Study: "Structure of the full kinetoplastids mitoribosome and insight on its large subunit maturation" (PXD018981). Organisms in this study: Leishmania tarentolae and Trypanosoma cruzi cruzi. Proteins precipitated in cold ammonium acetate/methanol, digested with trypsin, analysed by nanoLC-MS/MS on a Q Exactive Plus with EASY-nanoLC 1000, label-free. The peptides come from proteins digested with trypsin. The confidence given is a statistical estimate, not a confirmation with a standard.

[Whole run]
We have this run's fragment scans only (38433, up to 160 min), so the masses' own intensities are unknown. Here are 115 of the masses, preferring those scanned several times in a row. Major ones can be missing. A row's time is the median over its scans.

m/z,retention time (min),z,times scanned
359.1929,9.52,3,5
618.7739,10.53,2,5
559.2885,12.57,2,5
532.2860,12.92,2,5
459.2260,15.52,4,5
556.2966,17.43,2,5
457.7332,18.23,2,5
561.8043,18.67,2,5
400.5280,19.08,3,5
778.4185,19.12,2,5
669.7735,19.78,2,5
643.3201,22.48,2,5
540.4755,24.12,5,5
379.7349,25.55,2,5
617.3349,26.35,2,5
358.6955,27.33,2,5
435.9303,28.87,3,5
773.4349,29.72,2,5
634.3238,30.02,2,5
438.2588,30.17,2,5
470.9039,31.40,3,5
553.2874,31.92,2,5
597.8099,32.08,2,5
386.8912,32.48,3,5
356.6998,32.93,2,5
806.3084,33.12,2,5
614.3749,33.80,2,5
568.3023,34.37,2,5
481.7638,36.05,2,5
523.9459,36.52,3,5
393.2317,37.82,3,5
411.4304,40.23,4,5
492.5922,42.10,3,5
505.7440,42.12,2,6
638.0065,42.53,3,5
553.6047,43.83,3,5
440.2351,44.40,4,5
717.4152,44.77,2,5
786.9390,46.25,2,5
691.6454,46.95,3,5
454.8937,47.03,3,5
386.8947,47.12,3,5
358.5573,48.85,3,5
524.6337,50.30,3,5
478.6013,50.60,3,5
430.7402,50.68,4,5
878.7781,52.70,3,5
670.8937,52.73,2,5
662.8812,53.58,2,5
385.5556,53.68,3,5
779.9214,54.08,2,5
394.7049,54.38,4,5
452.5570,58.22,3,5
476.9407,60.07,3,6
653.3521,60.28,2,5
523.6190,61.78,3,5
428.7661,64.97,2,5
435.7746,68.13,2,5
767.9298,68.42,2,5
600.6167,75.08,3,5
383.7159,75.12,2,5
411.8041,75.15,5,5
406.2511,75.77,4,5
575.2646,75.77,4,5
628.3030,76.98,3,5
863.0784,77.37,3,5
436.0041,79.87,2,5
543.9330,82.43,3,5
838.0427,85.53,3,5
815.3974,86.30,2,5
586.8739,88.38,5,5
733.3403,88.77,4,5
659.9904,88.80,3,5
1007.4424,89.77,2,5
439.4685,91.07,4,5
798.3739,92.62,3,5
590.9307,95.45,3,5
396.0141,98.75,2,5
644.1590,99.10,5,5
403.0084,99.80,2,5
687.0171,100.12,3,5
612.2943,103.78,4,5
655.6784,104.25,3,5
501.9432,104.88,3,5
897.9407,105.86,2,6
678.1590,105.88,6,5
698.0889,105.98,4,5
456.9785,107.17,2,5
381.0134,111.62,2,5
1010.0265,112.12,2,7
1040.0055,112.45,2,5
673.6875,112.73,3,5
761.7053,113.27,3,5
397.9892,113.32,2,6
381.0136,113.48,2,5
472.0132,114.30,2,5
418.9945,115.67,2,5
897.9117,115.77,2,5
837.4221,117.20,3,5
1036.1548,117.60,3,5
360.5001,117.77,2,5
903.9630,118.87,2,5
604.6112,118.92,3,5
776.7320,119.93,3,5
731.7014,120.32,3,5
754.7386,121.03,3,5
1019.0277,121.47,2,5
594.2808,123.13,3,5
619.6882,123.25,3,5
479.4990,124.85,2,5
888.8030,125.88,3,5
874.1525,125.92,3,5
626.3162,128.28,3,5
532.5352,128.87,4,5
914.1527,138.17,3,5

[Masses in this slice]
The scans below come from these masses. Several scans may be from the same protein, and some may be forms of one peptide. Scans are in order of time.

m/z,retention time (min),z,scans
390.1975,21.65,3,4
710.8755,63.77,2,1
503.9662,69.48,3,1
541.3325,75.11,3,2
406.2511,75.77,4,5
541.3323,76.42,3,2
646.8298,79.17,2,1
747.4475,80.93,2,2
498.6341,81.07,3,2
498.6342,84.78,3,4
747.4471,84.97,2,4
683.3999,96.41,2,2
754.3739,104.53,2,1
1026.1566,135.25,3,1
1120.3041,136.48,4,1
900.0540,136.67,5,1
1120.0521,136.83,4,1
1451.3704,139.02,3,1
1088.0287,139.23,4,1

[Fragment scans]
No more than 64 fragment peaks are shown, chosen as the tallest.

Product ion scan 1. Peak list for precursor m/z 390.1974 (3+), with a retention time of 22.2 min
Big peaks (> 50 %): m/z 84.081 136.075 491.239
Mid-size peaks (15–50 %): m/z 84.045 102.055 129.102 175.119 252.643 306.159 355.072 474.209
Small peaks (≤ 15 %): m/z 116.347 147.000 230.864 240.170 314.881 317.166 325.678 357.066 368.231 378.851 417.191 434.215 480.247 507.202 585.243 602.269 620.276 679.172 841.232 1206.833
Annotated peaks: 84.08 [K-NH3 immonium]; 136.08 [Y immonium]; 491.24 [y4]; 306.16 [y2]; 102.06 [E immonium]; 84.05 [E-H2O immonium]; 175.12 [y1]; 474.21 [y4-NH3]; 129.10 [b2 2+]; 602.27 [y5-H2O]; 417.19 [y3-NH3]; 620.28 [y5]; 240.17 [b2-NH3]; 434.22 [y3]; 368.23 [b3-H2O]
Suggested sequence: KKEYEGQMR
Posterior probability: 99%
Protein: Transketolase-like pyrimidine-binding domain-containing protein (ECC02_003655, A0A7J6YAD1, Trypanosoma cruzi)

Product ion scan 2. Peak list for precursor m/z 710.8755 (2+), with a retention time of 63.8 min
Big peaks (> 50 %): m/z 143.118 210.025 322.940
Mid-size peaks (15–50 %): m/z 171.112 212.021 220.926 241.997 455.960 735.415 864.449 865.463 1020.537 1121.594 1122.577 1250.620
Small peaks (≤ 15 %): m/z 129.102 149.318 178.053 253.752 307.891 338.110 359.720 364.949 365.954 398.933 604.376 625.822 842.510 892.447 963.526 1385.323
Annotated peaks: 143.12 [a2]; 171.11 [b2]; 1121.59 [y10]; 735.42 [y6]; 604.38 [y5]; 625.82 [y11 2+]; 963.53 [y8]; 129.10 [y1-H2O]
Suggested sequence: AVETGVEMSTLRK
Posterior probability: 99%
Protein: Transketolase-like pyrimidine-binding domain-containing protein (ECC02_003655, A0A7J6YAD1, Trypanosoma cruzi)

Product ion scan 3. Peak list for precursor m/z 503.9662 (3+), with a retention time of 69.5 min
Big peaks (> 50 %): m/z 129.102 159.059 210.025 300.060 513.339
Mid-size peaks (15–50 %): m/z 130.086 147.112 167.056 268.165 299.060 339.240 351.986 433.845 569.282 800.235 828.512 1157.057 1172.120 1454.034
Annotated peaks: 129.10 [y1-H2O]; 513.34 [y5]; 569.28 [b5]; 828.51 [y8]; 268.17 [b3-NH3]; 147.11 [y1]; 130.09 [y1-NH3]
Suggested sequence: KVGM[+15.9949]HITTIPIGVK
Posterior probability: 90%
Protein: Transketolase-like pyrimidine-binding domain-containing protein (ECC02_003655, A0A7J6YAD1, Trypanosoma cruzi)

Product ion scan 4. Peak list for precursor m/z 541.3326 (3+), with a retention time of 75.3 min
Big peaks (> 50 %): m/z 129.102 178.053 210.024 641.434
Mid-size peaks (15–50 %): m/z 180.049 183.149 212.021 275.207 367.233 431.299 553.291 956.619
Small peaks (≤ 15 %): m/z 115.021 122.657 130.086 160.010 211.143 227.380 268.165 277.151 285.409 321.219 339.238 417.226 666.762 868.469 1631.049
Annotated peaks: 641.43 [y6]; 129.10 [y1-H2O]; 553.29 [b5]; 431.30 [y4]; 367.23 [int PIGV]; 275.21 [y2]; 956.62 [y9]; 321.22 [y6 2+]; 868.47 [b8]; 268.17 [b3-NH3]; 130.09 [y1-NH3]; 211.14 [b2-NH3]; 277.15 [b5 2+]
Suggested sequence: KVGMHITTIPIGVKK
Posterior probability: 90%
Protein: Transketolase-like pyrimidine-binding domain-containing protein (ECC02_003655, A0A7J6YAD1, Trypanosoma cruzi)

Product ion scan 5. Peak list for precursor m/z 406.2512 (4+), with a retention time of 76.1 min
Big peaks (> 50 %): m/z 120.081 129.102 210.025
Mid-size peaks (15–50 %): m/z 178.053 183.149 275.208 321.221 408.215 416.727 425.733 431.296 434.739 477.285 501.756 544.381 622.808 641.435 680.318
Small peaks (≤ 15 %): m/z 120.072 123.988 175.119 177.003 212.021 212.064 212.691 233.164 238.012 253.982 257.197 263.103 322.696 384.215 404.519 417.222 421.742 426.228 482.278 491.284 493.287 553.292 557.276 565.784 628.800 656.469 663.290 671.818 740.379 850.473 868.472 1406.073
The same neutral mass as scan 4, in a different charge state. Shared peaks include scan 4's b5, b8, y2, y4, y6 and y6 2+.
Annotated peaks: 129.10 [y1-H2O]; 431.30 [y4]; 434.74 [b8 2+]; 641.44 [y6]; 425.73 [b8-H2O 2+]; 275.21 [y2]; 321.22 [y6 2+]; 544.38 [y5]; 868.47 [b8]; 553.29 [b5]; 426.23 [b8-NH3 2+]; 384.22 [b7 2+]; 491.28 [b9 2+]; 257.20 [a3]; 482.28 [b9-H2O 2+]
Suggested sequence: KVGMHITTIPIGVKK
Posterior probability: 99%
Protein: Transketolase-like pyrimidine-binding domain-containing protein (ECC02_003655, A0A7J6YAD1, Trypanosoma cruzi)

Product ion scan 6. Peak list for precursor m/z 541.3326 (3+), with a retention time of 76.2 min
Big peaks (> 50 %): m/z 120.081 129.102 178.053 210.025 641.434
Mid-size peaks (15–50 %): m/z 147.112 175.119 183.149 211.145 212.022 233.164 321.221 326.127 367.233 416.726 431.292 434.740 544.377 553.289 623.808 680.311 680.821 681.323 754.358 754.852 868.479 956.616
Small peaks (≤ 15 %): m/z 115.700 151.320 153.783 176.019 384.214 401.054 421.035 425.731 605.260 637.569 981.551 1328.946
Same precursor as scan 4. Recurring here: that scan's b5, b8, y4, y6, y6 2+ and y9.
Annotated peaks: 641.43 [y6]; 129.10 [y1-H2O]; 553.29 [b5]; 956.62 [y9]; 367.23 [int PIGV]; 321.22 [y6 2+]; 868.48 [b8]; 431.29 [y4]; 147.11 [y1]; 326.13 [int GMH]; 434.74 [b8 2+]; 544.38 [y5]; 211.15 [b2-NH3]; 384.21 [b7 2+]; 425.73 [b8-H2O 2+]; 981.55 [b9]
Suggested sequence: KVGMHITTIPIGVKK
Posterior probability: 99%
Protein: Transketolase-like pyrimidine-binding domain-containing protein (ECC02_003655, A0A7J6YAD1, Trypanosoma cruzi)

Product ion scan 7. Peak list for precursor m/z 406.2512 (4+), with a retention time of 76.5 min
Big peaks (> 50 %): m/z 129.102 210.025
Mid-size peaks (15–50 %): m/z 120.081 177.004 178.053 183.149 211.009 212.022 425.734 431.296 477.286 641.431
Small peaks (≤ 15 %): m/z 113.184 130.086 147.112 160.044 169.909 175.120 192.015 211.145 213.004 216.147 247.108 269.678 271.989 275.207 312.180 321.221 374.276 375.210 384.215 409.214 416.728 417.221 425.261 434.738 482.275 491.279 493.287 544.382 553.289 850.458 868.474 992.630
Same precursor as scan 5 and at about the same time. Recurring here: that scan's b8, b8 2+, b9 2+, y2, y4, y5, y6 and y6 2+.
Annotated peaks: 129.10 [y1-H2O]; 431.30 [y4]; 425.73 [b8-H2O 2+]; 641.43 [y6]; 553.29 [b5]; 275.21 [y2]; 544.38 [y5]; 482.28 [b9-H2O 2+]; 491.28 [b9 2+]; 868.47 [b8]; 384.22 [b7 2+]; 321.22 [y6 2+]; 434.74 [b8 2+]; 375.21 [b7-H2O 2+]; 850.46 [b8-H2O]; 147.11 [y1]; 374.28 [y3]; 130.09 [y1-NH3]; 211.15 [b2-NH3]
Suggested sequence: KVGMHITTIPIGVKK
Posterior probability: 99%
Protein: Transketolase-like pyrimidine-binding domain-containing protein (ECC02_003655, A0A7J6YAD1, Trypanosoma cruzi)

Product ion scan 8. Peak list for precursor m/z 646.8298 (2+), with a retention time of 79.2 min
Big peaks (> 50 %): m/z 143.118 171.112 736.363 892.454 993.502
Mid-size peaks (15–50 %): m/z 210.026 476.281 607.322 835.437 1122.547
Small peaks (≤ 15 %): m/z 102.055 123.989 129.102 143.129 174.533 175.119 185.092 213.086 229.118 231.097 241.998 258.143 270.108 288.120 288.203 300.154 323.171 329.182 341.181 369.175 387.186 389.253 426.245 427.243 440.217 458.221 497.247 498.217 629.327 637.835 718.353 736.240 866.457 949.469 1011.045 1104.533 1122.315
Compared with scan 2, the neutral mass is about 128.09 Da lighter. Shared peaks include that scan's b2. Shifted by that mass: scan 2's y5 to 476.28 (y4 here), y6 to 607.32 (y5 here), y8 to 835.44 (y7 here), y10 to 993.50 (y9 here).
Annotated peaks: 143.12 [a2]; 892.45 [y8]; 736.36 [y6]; 993.50 [y9]; 171.11 [b2]; 1122.55 [y10]; 607.32 [y5]; 835.44 [y7]; 476.28 [y4]; 1104.53 [y10-H2O]; 175.12 [y1]; 300.15 [b3]; 102.06 [E immonium]; 213.09 [int ET-H2O]; 231.10 [int ET]; 229.12 [int VE]; 458.22 [b5]; 258.14 [int TGV]; 270.11 [int ETG-H2O]; 718.35 [y6-H2O]; 387.19 [int VETG]; 389.25 [y3]; 288.12 [int ETG]; 440.22 [b5-H2O]; 288.20 [y2]
Suggested sequence: AVETGVEMSTLR
Posterior probability: 99%
Protein: Transketolase-like pyrimidine-binding domain-containing protein (ECC02_003655, A0A7J6YAD1, Trypanosoma cruzi)

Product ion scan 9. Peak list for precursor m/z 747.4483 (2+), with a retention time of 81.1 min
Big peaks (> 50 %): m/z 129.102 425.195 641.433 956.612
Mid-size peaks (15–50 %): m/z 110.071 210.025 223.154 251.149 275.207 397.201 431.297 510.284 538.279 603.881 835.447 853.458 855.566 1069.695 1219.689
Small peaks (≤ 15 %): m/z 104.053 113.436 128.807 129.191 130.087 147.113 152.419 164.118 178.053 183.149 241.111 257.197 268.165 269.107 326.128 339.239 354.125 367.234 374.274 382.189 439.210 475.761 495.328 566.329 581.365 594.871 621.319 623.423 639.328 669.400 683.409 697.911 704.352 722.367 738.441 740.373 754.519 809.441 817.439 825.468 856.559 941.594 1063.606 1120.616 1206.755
Against scan 5, the neutral mass is about 128.09 Da lighter. Shared peaks include that scan's y2, y4 and y6. Moved by the same mass: scan 5's b5 to 425.20 (b4 here), b8 to 740.37 (b7 here).
Annotated peaks: 956.61 [y9]; 129.10 [a2]; 641.43 [y6]; 425.20 [b4]; 538.28 [b5]; 1069.70 [y10]; 397.20 [a4]; 110.07 [H immonium]; 853.46 [b8]; 275.21 [y2]; 603.88 [y11 2+]; 835.45 [b8-H2O]; 510.28 [a5]; 431.30 [y4]; 855.57 [y8]; 251.15 [int HI]; 223.15 [int HI-CO]; 1219.69 [b12]; 722.37 [b7-H2O]; 639.33 [b6]; 147.11 [y1]; 495.33 [int PIGVK]; 1120.62 [b11]; 697.91 [y13 2+]; 268.17 [int PIG]; 367.23 [int PIGV]; 740.37 [b7]; 754.52 [y7]; 738.44 [precursor-H2O 2+]; 269.11 [int MH]; 326.13 [int GMH]; 439.21 [int GMHI]; 1206.76 [y11]; 669.40 [y12 2+]; 257.20 [y2-H2O]; 382.19 [int MHI]; 104.05 [M immonium]; 374.27 [y3]; 621.32 [b6-H2O]; 475.76 [b9 2+]; 594.87 [y11-H2O 2+]; 825.47 [a8]; 130.09 [y1-NH3]; 241.11 [int MH-CO]
Suggested sequence: VGMHITTIPIGVKK
Posterior probability: 99%
Protein: Transketolase-like pyrimidine-binding domain-containing protein (ECC02_003655, A0A7J6YAD1, Trypanosoma cruzi)

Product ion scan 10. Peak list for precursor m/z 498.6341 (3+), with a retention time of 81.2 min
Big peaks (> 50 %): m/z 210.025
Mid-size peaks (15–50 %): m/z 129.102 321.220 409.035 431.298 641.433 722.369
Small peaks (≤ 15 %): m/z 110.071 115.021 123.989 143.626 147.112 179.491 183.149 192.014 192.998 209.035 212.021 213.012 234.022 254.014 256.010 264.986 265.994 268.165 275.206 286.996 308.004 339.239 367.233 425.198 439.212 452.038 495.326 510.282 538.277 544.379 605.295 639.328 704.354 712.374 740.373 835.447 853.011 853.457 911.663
The same neutral mass as scan 9, in a different charge state and at about the same time. Shared peaks include that scan's b5, b6, b7, b8, y1, y2, y4 and y6.
Annotated peaks: 641.43 [y6]; 321.22 [y6 2+]; 129.10 [a2]; 722.37 [b7-H2O]; 431.30 [y4]; 544.38 [y5]; 740.37 [b7]; 275.21 [y2]; 538.28 [b5]; 268.17 [int PIG]; 835.45 [b8-H2O]; 367.23 [int PIGV]; 147.11 [y1]; 639.33 [b6]; 425.20 [b4]; 439.21 [int GMHI]; 495.33 [int PIGVK]; 853.46 [b8]; 510.28 [a5]; 110.07 [H immonium]; 712.37 [a7]
Suggested sequence: VGMHITTIPIGVKK
Posterior probability: 99%
Protein: Transketolase-like pyrimidine-binding domain-containing protein (ECC02_003655, A0A7J6YAD1, Trypanosoma cruzi)

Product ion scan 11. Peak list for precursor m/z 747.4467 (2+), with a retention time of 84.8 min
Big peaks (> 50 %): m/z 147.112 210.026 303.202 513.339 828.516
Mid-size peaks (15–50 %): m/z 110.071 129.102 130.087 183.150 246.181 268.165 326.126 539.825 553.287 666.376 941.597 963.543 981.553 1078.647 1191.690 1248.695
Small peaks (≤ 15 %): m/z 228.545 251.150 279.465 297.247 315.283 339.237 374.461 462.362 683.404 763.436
Against scan 3, the neutral mass is about 16.00 Da lighter. Shared peaks include that scan's y1, y5 and y8. Shifted by that mass: that scan's b5 to 553.29.
Annotated peaks: 513.34 [y5]; 303.20 [y3]; 147.11 [y1]; 828.52 [y8]; 981.55 [b9]; 129.10 [y1-H2O]; 1078.65 [y10]; 1248.70 [b12]; 268.17 [b3-NH3]; 130.09 [y1-NH3]; 941.60 [y9]; 110.07 [H immonium]; 666.38 [b6]; 246.18 [y2]; 539.83 [y10 2+]; 553.29 [b5]; 963.54 [b9-H2O]; 326.13 [int GMH]; 1191.69 [b11]; 683.40 [y13 2+]; 251.15 [int HI]
Suggested sequence: KVGMHITTIPIGVK
Posterior probability: 99%
Protein: Transketolase-like pyrimidine-binding domain-containing protein (ECC02_003655, A0A7J6YAD1, Trypanosoma cruzi)

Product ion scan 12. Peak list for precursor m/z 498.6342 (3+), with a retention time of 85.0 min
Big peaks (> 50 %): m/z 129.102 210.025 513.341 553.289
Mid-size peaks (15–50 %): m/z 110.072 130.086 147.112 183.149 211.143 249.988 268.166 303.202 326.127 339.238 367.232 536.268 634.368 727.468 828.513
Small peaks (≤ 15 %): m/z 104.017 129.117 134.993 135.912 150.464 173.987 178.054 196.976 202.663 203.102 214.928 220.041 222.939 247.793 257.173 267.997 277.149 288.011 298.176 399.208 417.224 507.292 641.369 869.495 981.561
The same neutral mass as scan 11, in a different charge state and at about the same time. Shared peaks include scan 11's b5, b9, y1, y3, y5 and y8.
Annotated peaks: 513.34 [y5]; 129.10 [y1-H2O]; 553.29 [b5]; 828.51 [y8]; 110.07 [H immonium]; 147.11 [y1]; 326.13 [int GMH]; 130.09 [y1-NH3]; 268.17 [b3-NH3]; 303.20 [y3]; 367.23 [int PIGV]; 727.47 [y7]; 211.14 [b2-NH3]; 536.27 [b5-NH3]; 277.15 [b5 2+]; 257.17 [y5 2+]; 981.56 [b9]; 203.10 [int TT]; 399.21 [b4-NH3]
Suggested sequence: KVGMHITTIPIGVK
Posterior probability: 90%
Protein: Transketolase-like pyrimidine-binding domain-containing protein (ECC02_003655, A0A7J6YAD1, Trypanosoma cruzi)

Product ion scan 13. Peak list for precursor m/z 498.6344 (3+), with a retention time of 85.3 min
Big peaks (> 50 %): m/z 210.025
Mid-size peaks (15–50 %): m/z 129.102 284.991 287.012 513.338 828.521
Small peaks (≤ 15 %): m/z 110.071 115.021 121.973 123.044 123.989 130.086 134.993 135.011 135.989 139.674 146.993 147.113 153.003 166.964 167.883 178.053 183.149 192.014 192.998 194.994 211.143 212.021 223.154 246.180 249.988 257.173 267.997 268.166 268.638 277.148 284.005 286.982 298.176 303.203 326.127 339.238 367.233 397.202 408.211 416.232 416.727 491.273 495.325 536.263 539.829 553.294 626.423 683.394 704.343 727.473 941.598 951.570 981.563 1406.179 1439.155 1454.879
The same precursor as scan 12 and at about the same time. The peaks in common include scan 12's b5 2+, b9, y1, y3, y5, y5 2+, y7 and y8.
Annotated peaks: 513.34 [y5]; 129.10 [y1-H2O]; 828.52 [y8]; 553.29 [b5]; 110.07 [H immonium]; 147.11 [y1]; 941.60 [y9]; 536.26 [b5-NH3]; 539.83 [y10 2+]; 727.47 [y7]; 268.17 [b3-NH3]; 303.20 [y3]; 367.23 [int PIGV]; 277.15 [b5 2+]; 326.13 [int GMH]; 130.09 [y1-NH3]; 683.39 [y13 2+]; 211.14 [b2-NH3]; 268.64 [b5-NH3 2+]; 246.18 [y2]; 981.56 [b9]; 257.17 [y5 2+]; 491.27 [b9 2+]; 626.42 [y6]; 416.23 [b4]
Suggested sequence: KVGMHITTIPIGVK
Posterior probability: 99%
Protein: Transketolase-like pyrimidine-binding domain-containing protein (ECC02_003655, A0A7J6YAD1, Trypanosoma cruzi)

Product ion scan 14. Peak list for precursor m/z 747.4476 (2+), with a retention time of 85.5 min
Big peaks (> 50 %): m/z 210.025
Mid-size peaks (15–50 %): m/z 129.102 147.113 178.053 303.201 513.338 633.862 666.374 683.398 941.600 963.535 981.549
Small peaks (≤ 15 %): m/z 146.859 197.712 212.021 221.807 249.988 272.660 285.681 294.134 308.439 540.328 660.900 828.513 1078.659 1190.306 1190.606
Same neutral mass as scan 12, at another charge. Recurring here: scan 12's b9, y1, y3, y5 and y8.
Annotated peaks: 513.34 [y5]; 129.10 [y1-H2O]; 147.11 [y1]; 981.55 [b9]; 303.20 [y3]; 941.60 [y9]; 666.37 [b6]; 633.86 [y12 2+]; 963.54 [b9-H2O]; 683.40 [y13 2+]; 1078.66 [y10]; 828.51 [y8]
Suggested sequence: KVGMHITTIPIGVK
Posterior probability: 99%
Protein: Transketolase-like pyrimidine-binding domain-containing protein (ECC02_003655, A0A7J6YAD1, Trypanosoma cruzi)

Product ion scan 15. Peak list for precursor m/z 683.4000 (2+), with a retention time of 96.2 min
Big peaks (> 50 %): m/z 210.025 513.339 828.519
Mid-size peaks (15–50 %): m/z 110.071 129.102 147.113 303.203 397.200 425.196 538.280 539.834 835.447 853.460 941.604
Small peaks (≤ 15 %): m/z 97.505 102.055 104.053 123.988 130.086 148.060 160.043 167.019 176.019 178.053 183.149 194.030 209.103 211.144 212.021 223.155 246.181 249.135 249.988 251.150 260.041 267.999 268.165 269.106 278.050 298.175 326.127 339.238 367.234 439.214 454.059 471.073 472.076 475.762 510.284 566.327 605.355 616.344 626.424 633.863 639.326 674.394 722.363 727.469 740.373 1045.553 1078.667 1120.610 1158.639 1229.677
Compared with scan 11, the neutral mass is about 128.09 Da lighter. The peaks in common include that scan's y1, y2, y3, y5, y8, y9, y10 and y10 2+. Moved by the same mass: scan 11's b5 to 425.20 (b4 here), b6 to 538.28 (b5 here), b9 to 853.46 (b8 here), b12 to 1120.61 (b11 here).
Annotated peaks: 513.34 [y5]; 828.52 [y8]; 110.07 [H immonium]; 539.83 [y10 2+]; 941.60 [y9]; 397.20 [a4]; 425.20 [b4]; 147.11 [y1]; 303.20 [y3]; 853.46 [b8]; 835.45 [b8-H2O]; 538.28 [b5]; 129.10 [a2]; 268.17 [int PIG]; 130.09 [y1-NH3]; 510.28 [a5]; 251.15 [int HI]; 633.86 [y12 2+]; 223.16 [int HI-CO]; 727.47 [y7]; 104.05 [M immonium]; 639.33 [b6]; 269.11 [int MH]; 367.23 [int PIGV]; 1120.61 [b11]; 326.13 [int GMH]; 722.36 [b7-H2O]; 740.37 [b7]; 246.18 [y2]; 674.39 [precursor-H2O 2+]; 475.76 [b9 2+]; 183.15 [int IP-CO]; 605.36 [y11 2+]; 211.14 [int IP]; 1078.67 [y10]; 626.42 [y6]; 439.21 [int GMHI]
Suggested sequence: VGMHITTIPIGVK
Posterior probability: 99%
Protein: Transketolase-like pyrimidine-binding domain-containing protein (ECC02_003655, A0A7J6YAD1, Trypanosoma cruzi)

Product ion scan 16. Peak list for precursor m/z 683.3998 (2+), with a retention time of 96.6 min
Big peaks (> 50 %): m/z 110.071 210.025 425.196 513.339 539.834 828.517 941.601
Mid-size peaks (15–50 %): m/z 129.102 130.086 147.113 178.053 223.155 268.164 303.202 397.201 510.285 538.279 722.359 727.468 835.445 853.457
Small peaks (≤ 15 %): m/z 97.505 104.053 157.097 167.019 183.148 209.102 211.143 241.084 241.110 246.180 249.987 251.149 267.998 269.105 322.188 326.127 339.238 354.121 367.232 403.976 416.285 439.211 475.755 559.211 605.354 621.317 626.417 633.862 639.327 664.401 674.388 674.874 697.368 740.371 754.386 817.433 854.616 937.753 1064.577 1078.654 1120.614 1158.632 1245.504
The same precursor as scan 15 and at about the same time. Shared peaks include that scan's y6, y7, y8, y9, y10, y10 2+, y11 2+ and y12 2+.
Annotated peaks: 513.34 [y5]; 828.52 [y8]; 110.07 [H immonium]; 539.83 [y10 2+]; 425.20 [b4]; 941.60 [y9]; 397.20 [a4]; 147.11 [y1]; 538.28 [b5]; 303.20 [y3]; 853.46 [b8]; 835.45 [b8-H2O]; 510.29 [a5]; 268.16 [int PIG]; 129.10 [a2]; 130.09 [y1-NH3]; 223.16 [int HI-CO]; 727.47 [y7]; 722.36 [b7-H2O]; 251.15 [int HI]; 367.23 [int PIGV]; 633.86 [y12 2+]; 269.11 [int MH]; 326.13 [int GMH]; 104.05 [M immonium]; 1078.65 [y10]; 246.18 [y2]; 1120.61 [b11]; 740.37 [b7]; 475.76 [b9 2+]; 183.15 [int IP-CO]; 416.29 [y4]; 626.42 [y6]; 211.14 [int IP]; 639.33 [b6]; 439.21 [int GMHI]; 241.11 [int MH-CO]; 621.32 [b6-H2O]; 674.39 [precursor-H2O 2+]; 605.35 [y11 2+]; 157.10 [b2]
Suggested sequence: VGMHITTIPIGVK
Posterior probability: 99%
Protein: Transketolase-like pyrimidine-binding domain-containing protein (ECC02_003655, A0A7J6YAD1, Trypanosoma cruzi)

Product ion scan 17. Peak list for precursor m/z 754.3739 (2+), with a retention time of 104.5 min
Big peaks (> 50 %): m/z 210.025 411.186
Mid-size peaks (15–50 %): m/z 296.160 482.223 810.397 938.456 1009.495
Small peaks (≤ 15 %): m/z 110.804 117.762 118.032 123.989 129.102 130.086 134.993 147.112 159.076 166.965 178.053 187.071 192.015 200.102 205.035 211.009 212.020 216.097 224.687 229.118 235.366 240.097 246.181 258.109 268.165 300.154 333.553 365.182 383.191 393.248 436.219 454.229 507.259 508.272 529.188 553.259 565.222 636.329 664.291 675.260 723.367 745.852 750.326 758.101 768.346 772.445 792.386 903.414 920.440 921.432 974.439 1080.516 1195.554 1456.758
Annotated peaks: 411.19 [b4-NH3]; 810.40 [y7]; 482.22 [b5-NH3]; 1009.50 [y9]; 938.46 [y8]; 296.16 [b3-NH3]; 921.43 [y8-NH3]; 723.37 [y6]; 147.11 [y1]; 300.15 [int ALD]; 229.12 [int LD]; 553.26 [b6-NH3]; 508.27 [y4]; 745.85 [precursor-NH3 2+]; 393.25 [y3]; 246.18 [y2]; 636.33 [y5]; 130.09 [y1-NH3]; 920.44 [y8-H2O]; 187.07 [int DA]; 129.10 [y1-H2O]; 1195.55 [y11]; 258.11 [int DAA]; 159.08 [int DA-CO]; 200.10 [b2]; 216.10 [int QS]; 792.39 [y7-H2O]; 768.35 [b8-NH3]
Suggested sequence: QALDAAQSSQDFVK
Posterior probability: 99%
Protein: Transketolase-like pyrimidine-binding domain-containing protein (ECC02_003655, A0A7J6YAD1, Trypanosoma cruzi)

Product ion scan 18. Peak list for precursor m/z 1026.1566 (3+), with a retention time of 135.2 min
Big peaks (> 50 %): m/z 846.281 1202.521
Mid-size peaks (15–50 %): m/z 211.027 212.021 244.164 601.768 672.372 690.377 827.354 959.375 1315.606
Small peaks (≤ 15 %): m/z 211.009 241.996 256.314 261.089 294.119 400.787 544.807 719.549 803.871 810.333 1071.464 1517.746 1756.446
Annotated peaks: 1202.52 [y10]; 690.38 [b6]; 1315.61 [y11]; 244.16 [y2]; 672.37 [b6-H2O]; 601.77 [y10 2+]
Suggested sequence: VTLTFQPASENQAEMLLPMEEDEDIPK at M+1
Posterior probability: 55%
Protein: Transketolase-like pyrimidine-binding domain-containing protein (ECC02_003655, A0A7J6YAD1, Trypanosoma cruzi), if the peptide is right

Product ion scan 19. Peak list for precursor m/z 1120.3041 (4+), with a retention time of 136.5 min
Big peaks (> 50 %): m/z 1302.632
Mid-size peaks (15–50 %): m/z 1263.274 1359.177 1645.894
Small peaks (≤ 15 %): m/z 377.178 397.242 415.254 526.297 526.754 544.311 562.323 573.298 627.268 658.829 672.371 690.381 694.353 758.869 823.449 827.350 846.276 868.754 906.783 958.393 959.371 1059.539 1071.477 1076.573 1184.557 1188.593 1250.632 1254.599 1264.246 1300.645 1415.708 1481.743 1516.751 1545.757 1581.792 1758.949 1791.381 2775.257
Annotated peaks: 1302.63 [y23 2+]; 1263.27 [y34 3+]; 1359.18 [y24 2+]; 1645.89 [y15]; 690.38 [b6]; 868.75 [y23 3+]; 823.45 [y15 2+]; 1188.59 [b11]; 672.37 [b6-H2O]; 544.31 [b5-H2O]; 415.25 [b4]; 1415.71 [y25 2+]; 1545.76 [y27 2+]; 1250.63 [y11]; 1059.54 [y19 2+]; 627.27 [int PASENQ]; 397.24 [b4-H2O]; 562.32 [b5]
Suggested sequence: VTLTFQPASENQAEMLLPMEEDEDIPKAVETGVEMSTLRK at M+1
Posterior probability: 90%
Protein: Transketolase-like pyrimidine-binding domain-containing protein (ECC02_003655, A0A7J6YAD1, Trypanosoma cruzi)

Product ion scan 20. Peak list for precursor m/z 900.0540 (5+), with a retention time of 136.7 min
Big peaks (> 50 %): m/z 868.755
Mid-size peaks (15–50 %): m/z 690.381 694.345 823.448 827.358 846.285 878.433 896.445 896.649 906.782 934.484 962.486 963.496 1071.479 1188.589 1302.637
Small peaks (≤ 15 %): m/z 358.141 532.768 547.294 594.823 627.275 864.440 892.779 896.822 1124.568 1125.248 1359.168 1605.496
Annotated peaks: 868.76 [y23 3+]; 1302.64 [y23 2+]; 690.38 [b6]; 823.45 [y15 2+]; 1188.59 [b11]; 1359.17 [y24 2+]; 627.28 [int PASENQ]; 358.14 [int PME]
Suggested sequence: VTLTFQPASENQAEM[+15.9949]LLPMEEDEDIPKAVETGVEMSTLRK at M+3
Posterior probability: 55%
Protein: Transketolase-like pyrimidine-binding domain-containing protein (ECC02_003655, A0A7J6YAD1, Trypanosoma cruzi), if the peptide is right

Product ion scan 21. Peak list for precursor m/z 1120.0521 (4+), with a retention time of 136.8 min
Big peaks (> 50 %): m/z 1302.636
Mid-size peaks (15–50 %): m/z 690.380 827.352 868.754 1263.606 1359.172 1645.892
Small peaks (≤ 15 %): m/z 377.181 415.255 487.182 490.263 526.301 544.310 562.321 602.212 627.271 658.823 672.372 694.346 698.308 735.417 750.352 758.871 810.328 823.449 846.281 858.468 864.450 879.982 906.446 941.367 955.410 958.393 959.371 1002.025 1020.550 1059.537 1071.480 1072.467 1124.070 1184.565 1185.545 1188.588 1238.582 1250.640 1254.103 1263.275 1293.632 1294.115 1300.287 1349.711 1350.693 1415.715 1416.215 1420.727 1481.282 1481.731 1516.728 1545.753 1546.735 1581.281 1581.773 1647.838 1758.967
Annotated peaks: 1302.64 [y23 2+]; 1263.61 [y34 3+ 13C]; 690.38 [b6]; 1645.89 [y15]; 1359.17 [y24 2+]; 868.75 [y23 3+]; 1416.22 [y25 2+ 13C]; 672.37 [b6-H2O]; 1263.28 [y34 3+]; 823.45 [y15 2+]; 1581.77 [y28 2+ 13C]; 1188.59 [b11]; 544.31 [b5-H2O]; 415.26 [b4]; 1294.12 [y23-NH3 2+]; 1250.64 [y11]; 627.27 [int PASENQ]; 1415.72 [y25 2+]; 1758.97 [y16]; 1293.63 [y23-H2O 2+]; 1516.73 [b14]; 1124.07 [y20 2+]; 562.32 [b5]; 1059.54 [y19 2+]; 377.18 [int TFQ]; 879.98 [y16 2+]; 1020.55 [y9]; 602.21 [int PMEED]; 864.45 [y7]; 1545.75 [y27 2+]; 1002.03 [y18 2+]; 1254.10 [y22 2+]; 1581.28 [y28 2+]; 906.45 [y24 3+]; 1349.71 [y12]; 735.42 [y6]; 487.18 [int PMEE]; 858.47 [b8]; 490.26 [int LTFQ]
Suggested sequence: VTLTFQPASENQAEMLLPMEEDEDIPKAVETGVEMSTLRK
Posterior probability: 99%
Protein: Transketolase-like pyrimidine-binding domain-containing protein (ECC02_003655, A0A7J6YAD1, Trypanosoma cruzi)

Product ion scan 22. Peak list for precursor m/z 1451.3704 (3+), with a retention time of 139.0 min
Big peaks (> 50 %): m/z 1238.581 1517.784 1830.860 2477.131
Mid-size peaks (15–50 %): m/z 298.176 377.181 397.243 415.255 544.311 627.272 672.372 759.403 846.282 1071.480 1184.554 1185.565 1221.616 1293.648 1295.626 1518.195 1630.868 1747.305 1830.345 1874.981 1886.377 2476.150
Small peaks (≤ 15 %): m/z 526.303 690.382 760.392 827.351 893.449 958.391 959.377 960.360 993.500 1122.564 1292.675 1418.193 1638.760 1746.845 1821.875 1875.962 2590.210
Annotated peaks: 1830.86 [y33 2+]; 1517.78 [y14]; 1238.58 [y22 2+]; 1630.87 [y15]; 415.26 [b4]; 2476.15 [b22]; 672.37 [b6-H2O]; 1221.62 [y11]; 377.18 [int TFQ]; 1886.38 [y34-NH3 2+]; 544.31 [b5-H2O]; 759.40 [y14 2+]; 397.24 [b4-H2O]; 1874.98 [y17]; 1821.88 [y33-H2O 2+]; 1638.76 [y29 2+]; 690.38 [b6]; 1292.68 [y12]; 1122.56 [y10]; 993.50 [y9]
Suggested sequence: VTLTFQPASEN[+0.9840]QAEMLLPMEEDEDIPKAVETGVEMSTLR at M+2
Posterior probability: 45%
Runners-up: VTLTFQPASENQAEMLLPMEEDEDIPKAVETGVEMSTLR at M+3 35%; VTLTFQPASENQ[+0.9840]AEMLLPMEEDEDIPKAVETGVEMSTLR at M+2 10%
Protein: Transketolase-like pyrimidine-binding domain-containing protein (ECC02_003655, A0A7J6YAD1, Trypanosoma cruzi)

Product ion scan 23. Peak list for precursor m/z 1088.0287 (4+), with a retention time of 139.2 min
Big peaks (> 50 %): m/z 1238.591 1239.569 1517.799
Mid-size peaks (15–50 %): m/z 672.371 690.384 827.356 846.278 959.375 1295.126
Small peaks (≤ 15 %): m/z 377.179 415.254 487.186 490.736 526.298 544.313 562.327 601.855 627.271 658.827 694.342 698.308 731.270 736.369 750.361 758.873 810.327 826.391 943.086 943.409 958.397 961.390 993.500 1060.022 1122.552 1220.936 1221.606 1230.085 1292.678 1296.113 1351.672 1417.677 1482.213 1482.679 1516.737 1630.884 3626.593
Against scan 21, this peptide measures about 128.09 Da lighter. Shared peaks include scan 21's b4, b5, b6 and b14. Moved by the same mass: scan 21's y7 to 736.37 (y6 here), y11 to 1122.55 (y10 here), y12 to 1221.61 (y11 here), y15 to 1517.80 (y14 here), y16 to 1630.88 (y15 here).
Annotated peaks: 1238.59 [y22 2+]; 1517.80 [y14]; 690.38 [b6]; 1295.13 [y23 2+]; 672.37 [b6-H2O]; 1122.55 [y10]; 1516.74 [b14]; 1221.61 [y11]; 627.27 [int PASENQ]; 1630.88 [y15]; 1351.67 [y24 2+]; 544.31 [b5-H2O]; 1230.09 [y22-NH3 2+]; 736.37 [y6]; 1060.02 [y19 2+]; 993.50 [y9]; 415.25 [b4]; 487.19 [int PMEE]; 562.33 [b5]
Suggested sequence: VTLTFQPASENQAEMLLPMEEDEDIPKAVETGVEMSTLR
Posterior probability: 90%
Protein: Transketolase-like pyrimidine-binding domain-containing protein (ECC02_003655, A0A7J6YAD1, Trypanosoma cruzi)

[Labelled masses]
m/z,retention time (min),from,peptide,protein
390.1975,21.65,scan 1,KKEYEGQMR,Transketolase-like pyrimidine-binding domain-containing protein (A0A7J6YAD1)
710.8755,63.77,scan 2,AVETGVEMSTLRK,Transketolase-like pyrimidine-binding domain-containing protein (A0A7J6YAD1)
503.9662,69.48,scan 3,KVGM[+15.9949]HITTIPIGVK,Transketolase-like pyrimidine-binding domain-containing protein (A0A7J6YAD1)
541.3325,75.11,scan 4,KVGMHITTIPIGVKK,Transketolase-like pyrimidine-binding domain-containing protein (A0A7J6YAD1)
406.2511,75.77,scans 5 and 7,KVGMHITTIPIGVKK,Transketolase-like pyrimidine-binding domain-containing protein (A0A7J6YAD1)
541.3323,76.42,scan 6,KVGMHITTIPIGVKK,Transketolase-like pyrimidine-binding domain-containing protein (A0A7J6YAD1)
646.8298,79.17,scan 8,AVETGVEMSTLR,Transketolase-like pyrimidine-binding domain-containing protein (A0A7J6YAD1)
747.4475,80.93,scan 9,VGMHITTIPIGVKK,Transketolase-like pyrimidine-binding domain-containing protein (A0A7J6YAD1)
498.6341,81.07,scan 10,VGMHITTIPIGVKK,Transketolase-like pyrimidine-binding domain-containing protein (A0A7J6YAD1)
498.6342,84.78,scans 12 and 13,KVGMHITTIPIGVK,Transketolase-like pyrimidine-binding domain-containing protein (A0A7J6YAD1)
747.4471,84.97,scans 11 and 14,KVGMHITTIPIGVK,Transketolase-like pyrimidine-binding domain-containing protein (A0A7J6YAD1)
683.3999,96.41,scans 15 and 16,VGMHITTIPIGVK,Transketolase-like pyrimidine-binding domain-containing protein (A0A7J6YAD1)
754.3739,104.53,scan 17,QALDAAQSSQDFVK,Transketolase-like pyrimidine-binding domain-containing protein (A0A7J6YAD1)
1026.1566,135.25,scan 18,VTLTFQPASENQAEMLLPMEEDEDIPK at M+1 (uncertain),"Transketolase-like pyrimidine-binding domain-containing protein (A0A7J6YAD1), if the peptide is right"
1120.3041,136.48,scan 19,VTLTFQPASENQAEMLLPMEEDEDIPKAVETGVEMSTLRK at M+1,Transketolase-like pyrimidine-binding domain-containing protein (A0A7J6YAD1)
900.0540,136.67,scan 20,VTLTFQPASENQAEM[+15.9949]LLPMEEDEDIPKAVETGVEMSTLRK at M+3 (uncertain),"Transketolase-like pyrimidine-binding domain-containing protein (A0A7J6YAD1), if the peptide is right"
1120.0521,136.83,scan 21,VTLTFQPASENQAEMLLPMEEDEDIPKAVETGVEMSTLRK,Transketolase-like pyrimidine-binding domain-containing protein (A0A7J6YAD1)
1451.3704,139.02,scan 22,VTLTFQPASEN[+0.9840]QAEMLLPMEEDEDIPKAVETGVEMSTLR at M+2 (uncertain),Transketolase-like pyrimidine-binding domain-containing protein (A0A7J6YAD1)
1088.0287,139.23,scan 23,VTLTFQPASENQAEMLLPMEEDEDIPKAVETGVEMSTLR,Transketolase-like pyrimidine-binding domain-containing protein (A0A7J6YAD1)

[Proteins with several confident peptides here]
- Scans 1, 2, 3, 4, 5, 6, 7, 8, 9, 10, 11, 12, 13, 14, 15, 16, 17, 19, 21, 22 and 23: 10 peptides of Transketolase-like pyrimidine-binding domain-containing protein (ECC02_003655, A0A7J6YAD1, Trypanosoma cruzi). These scans cover residues 532-608 of its 1007 residues. Scans 18 and 20 may belong here too.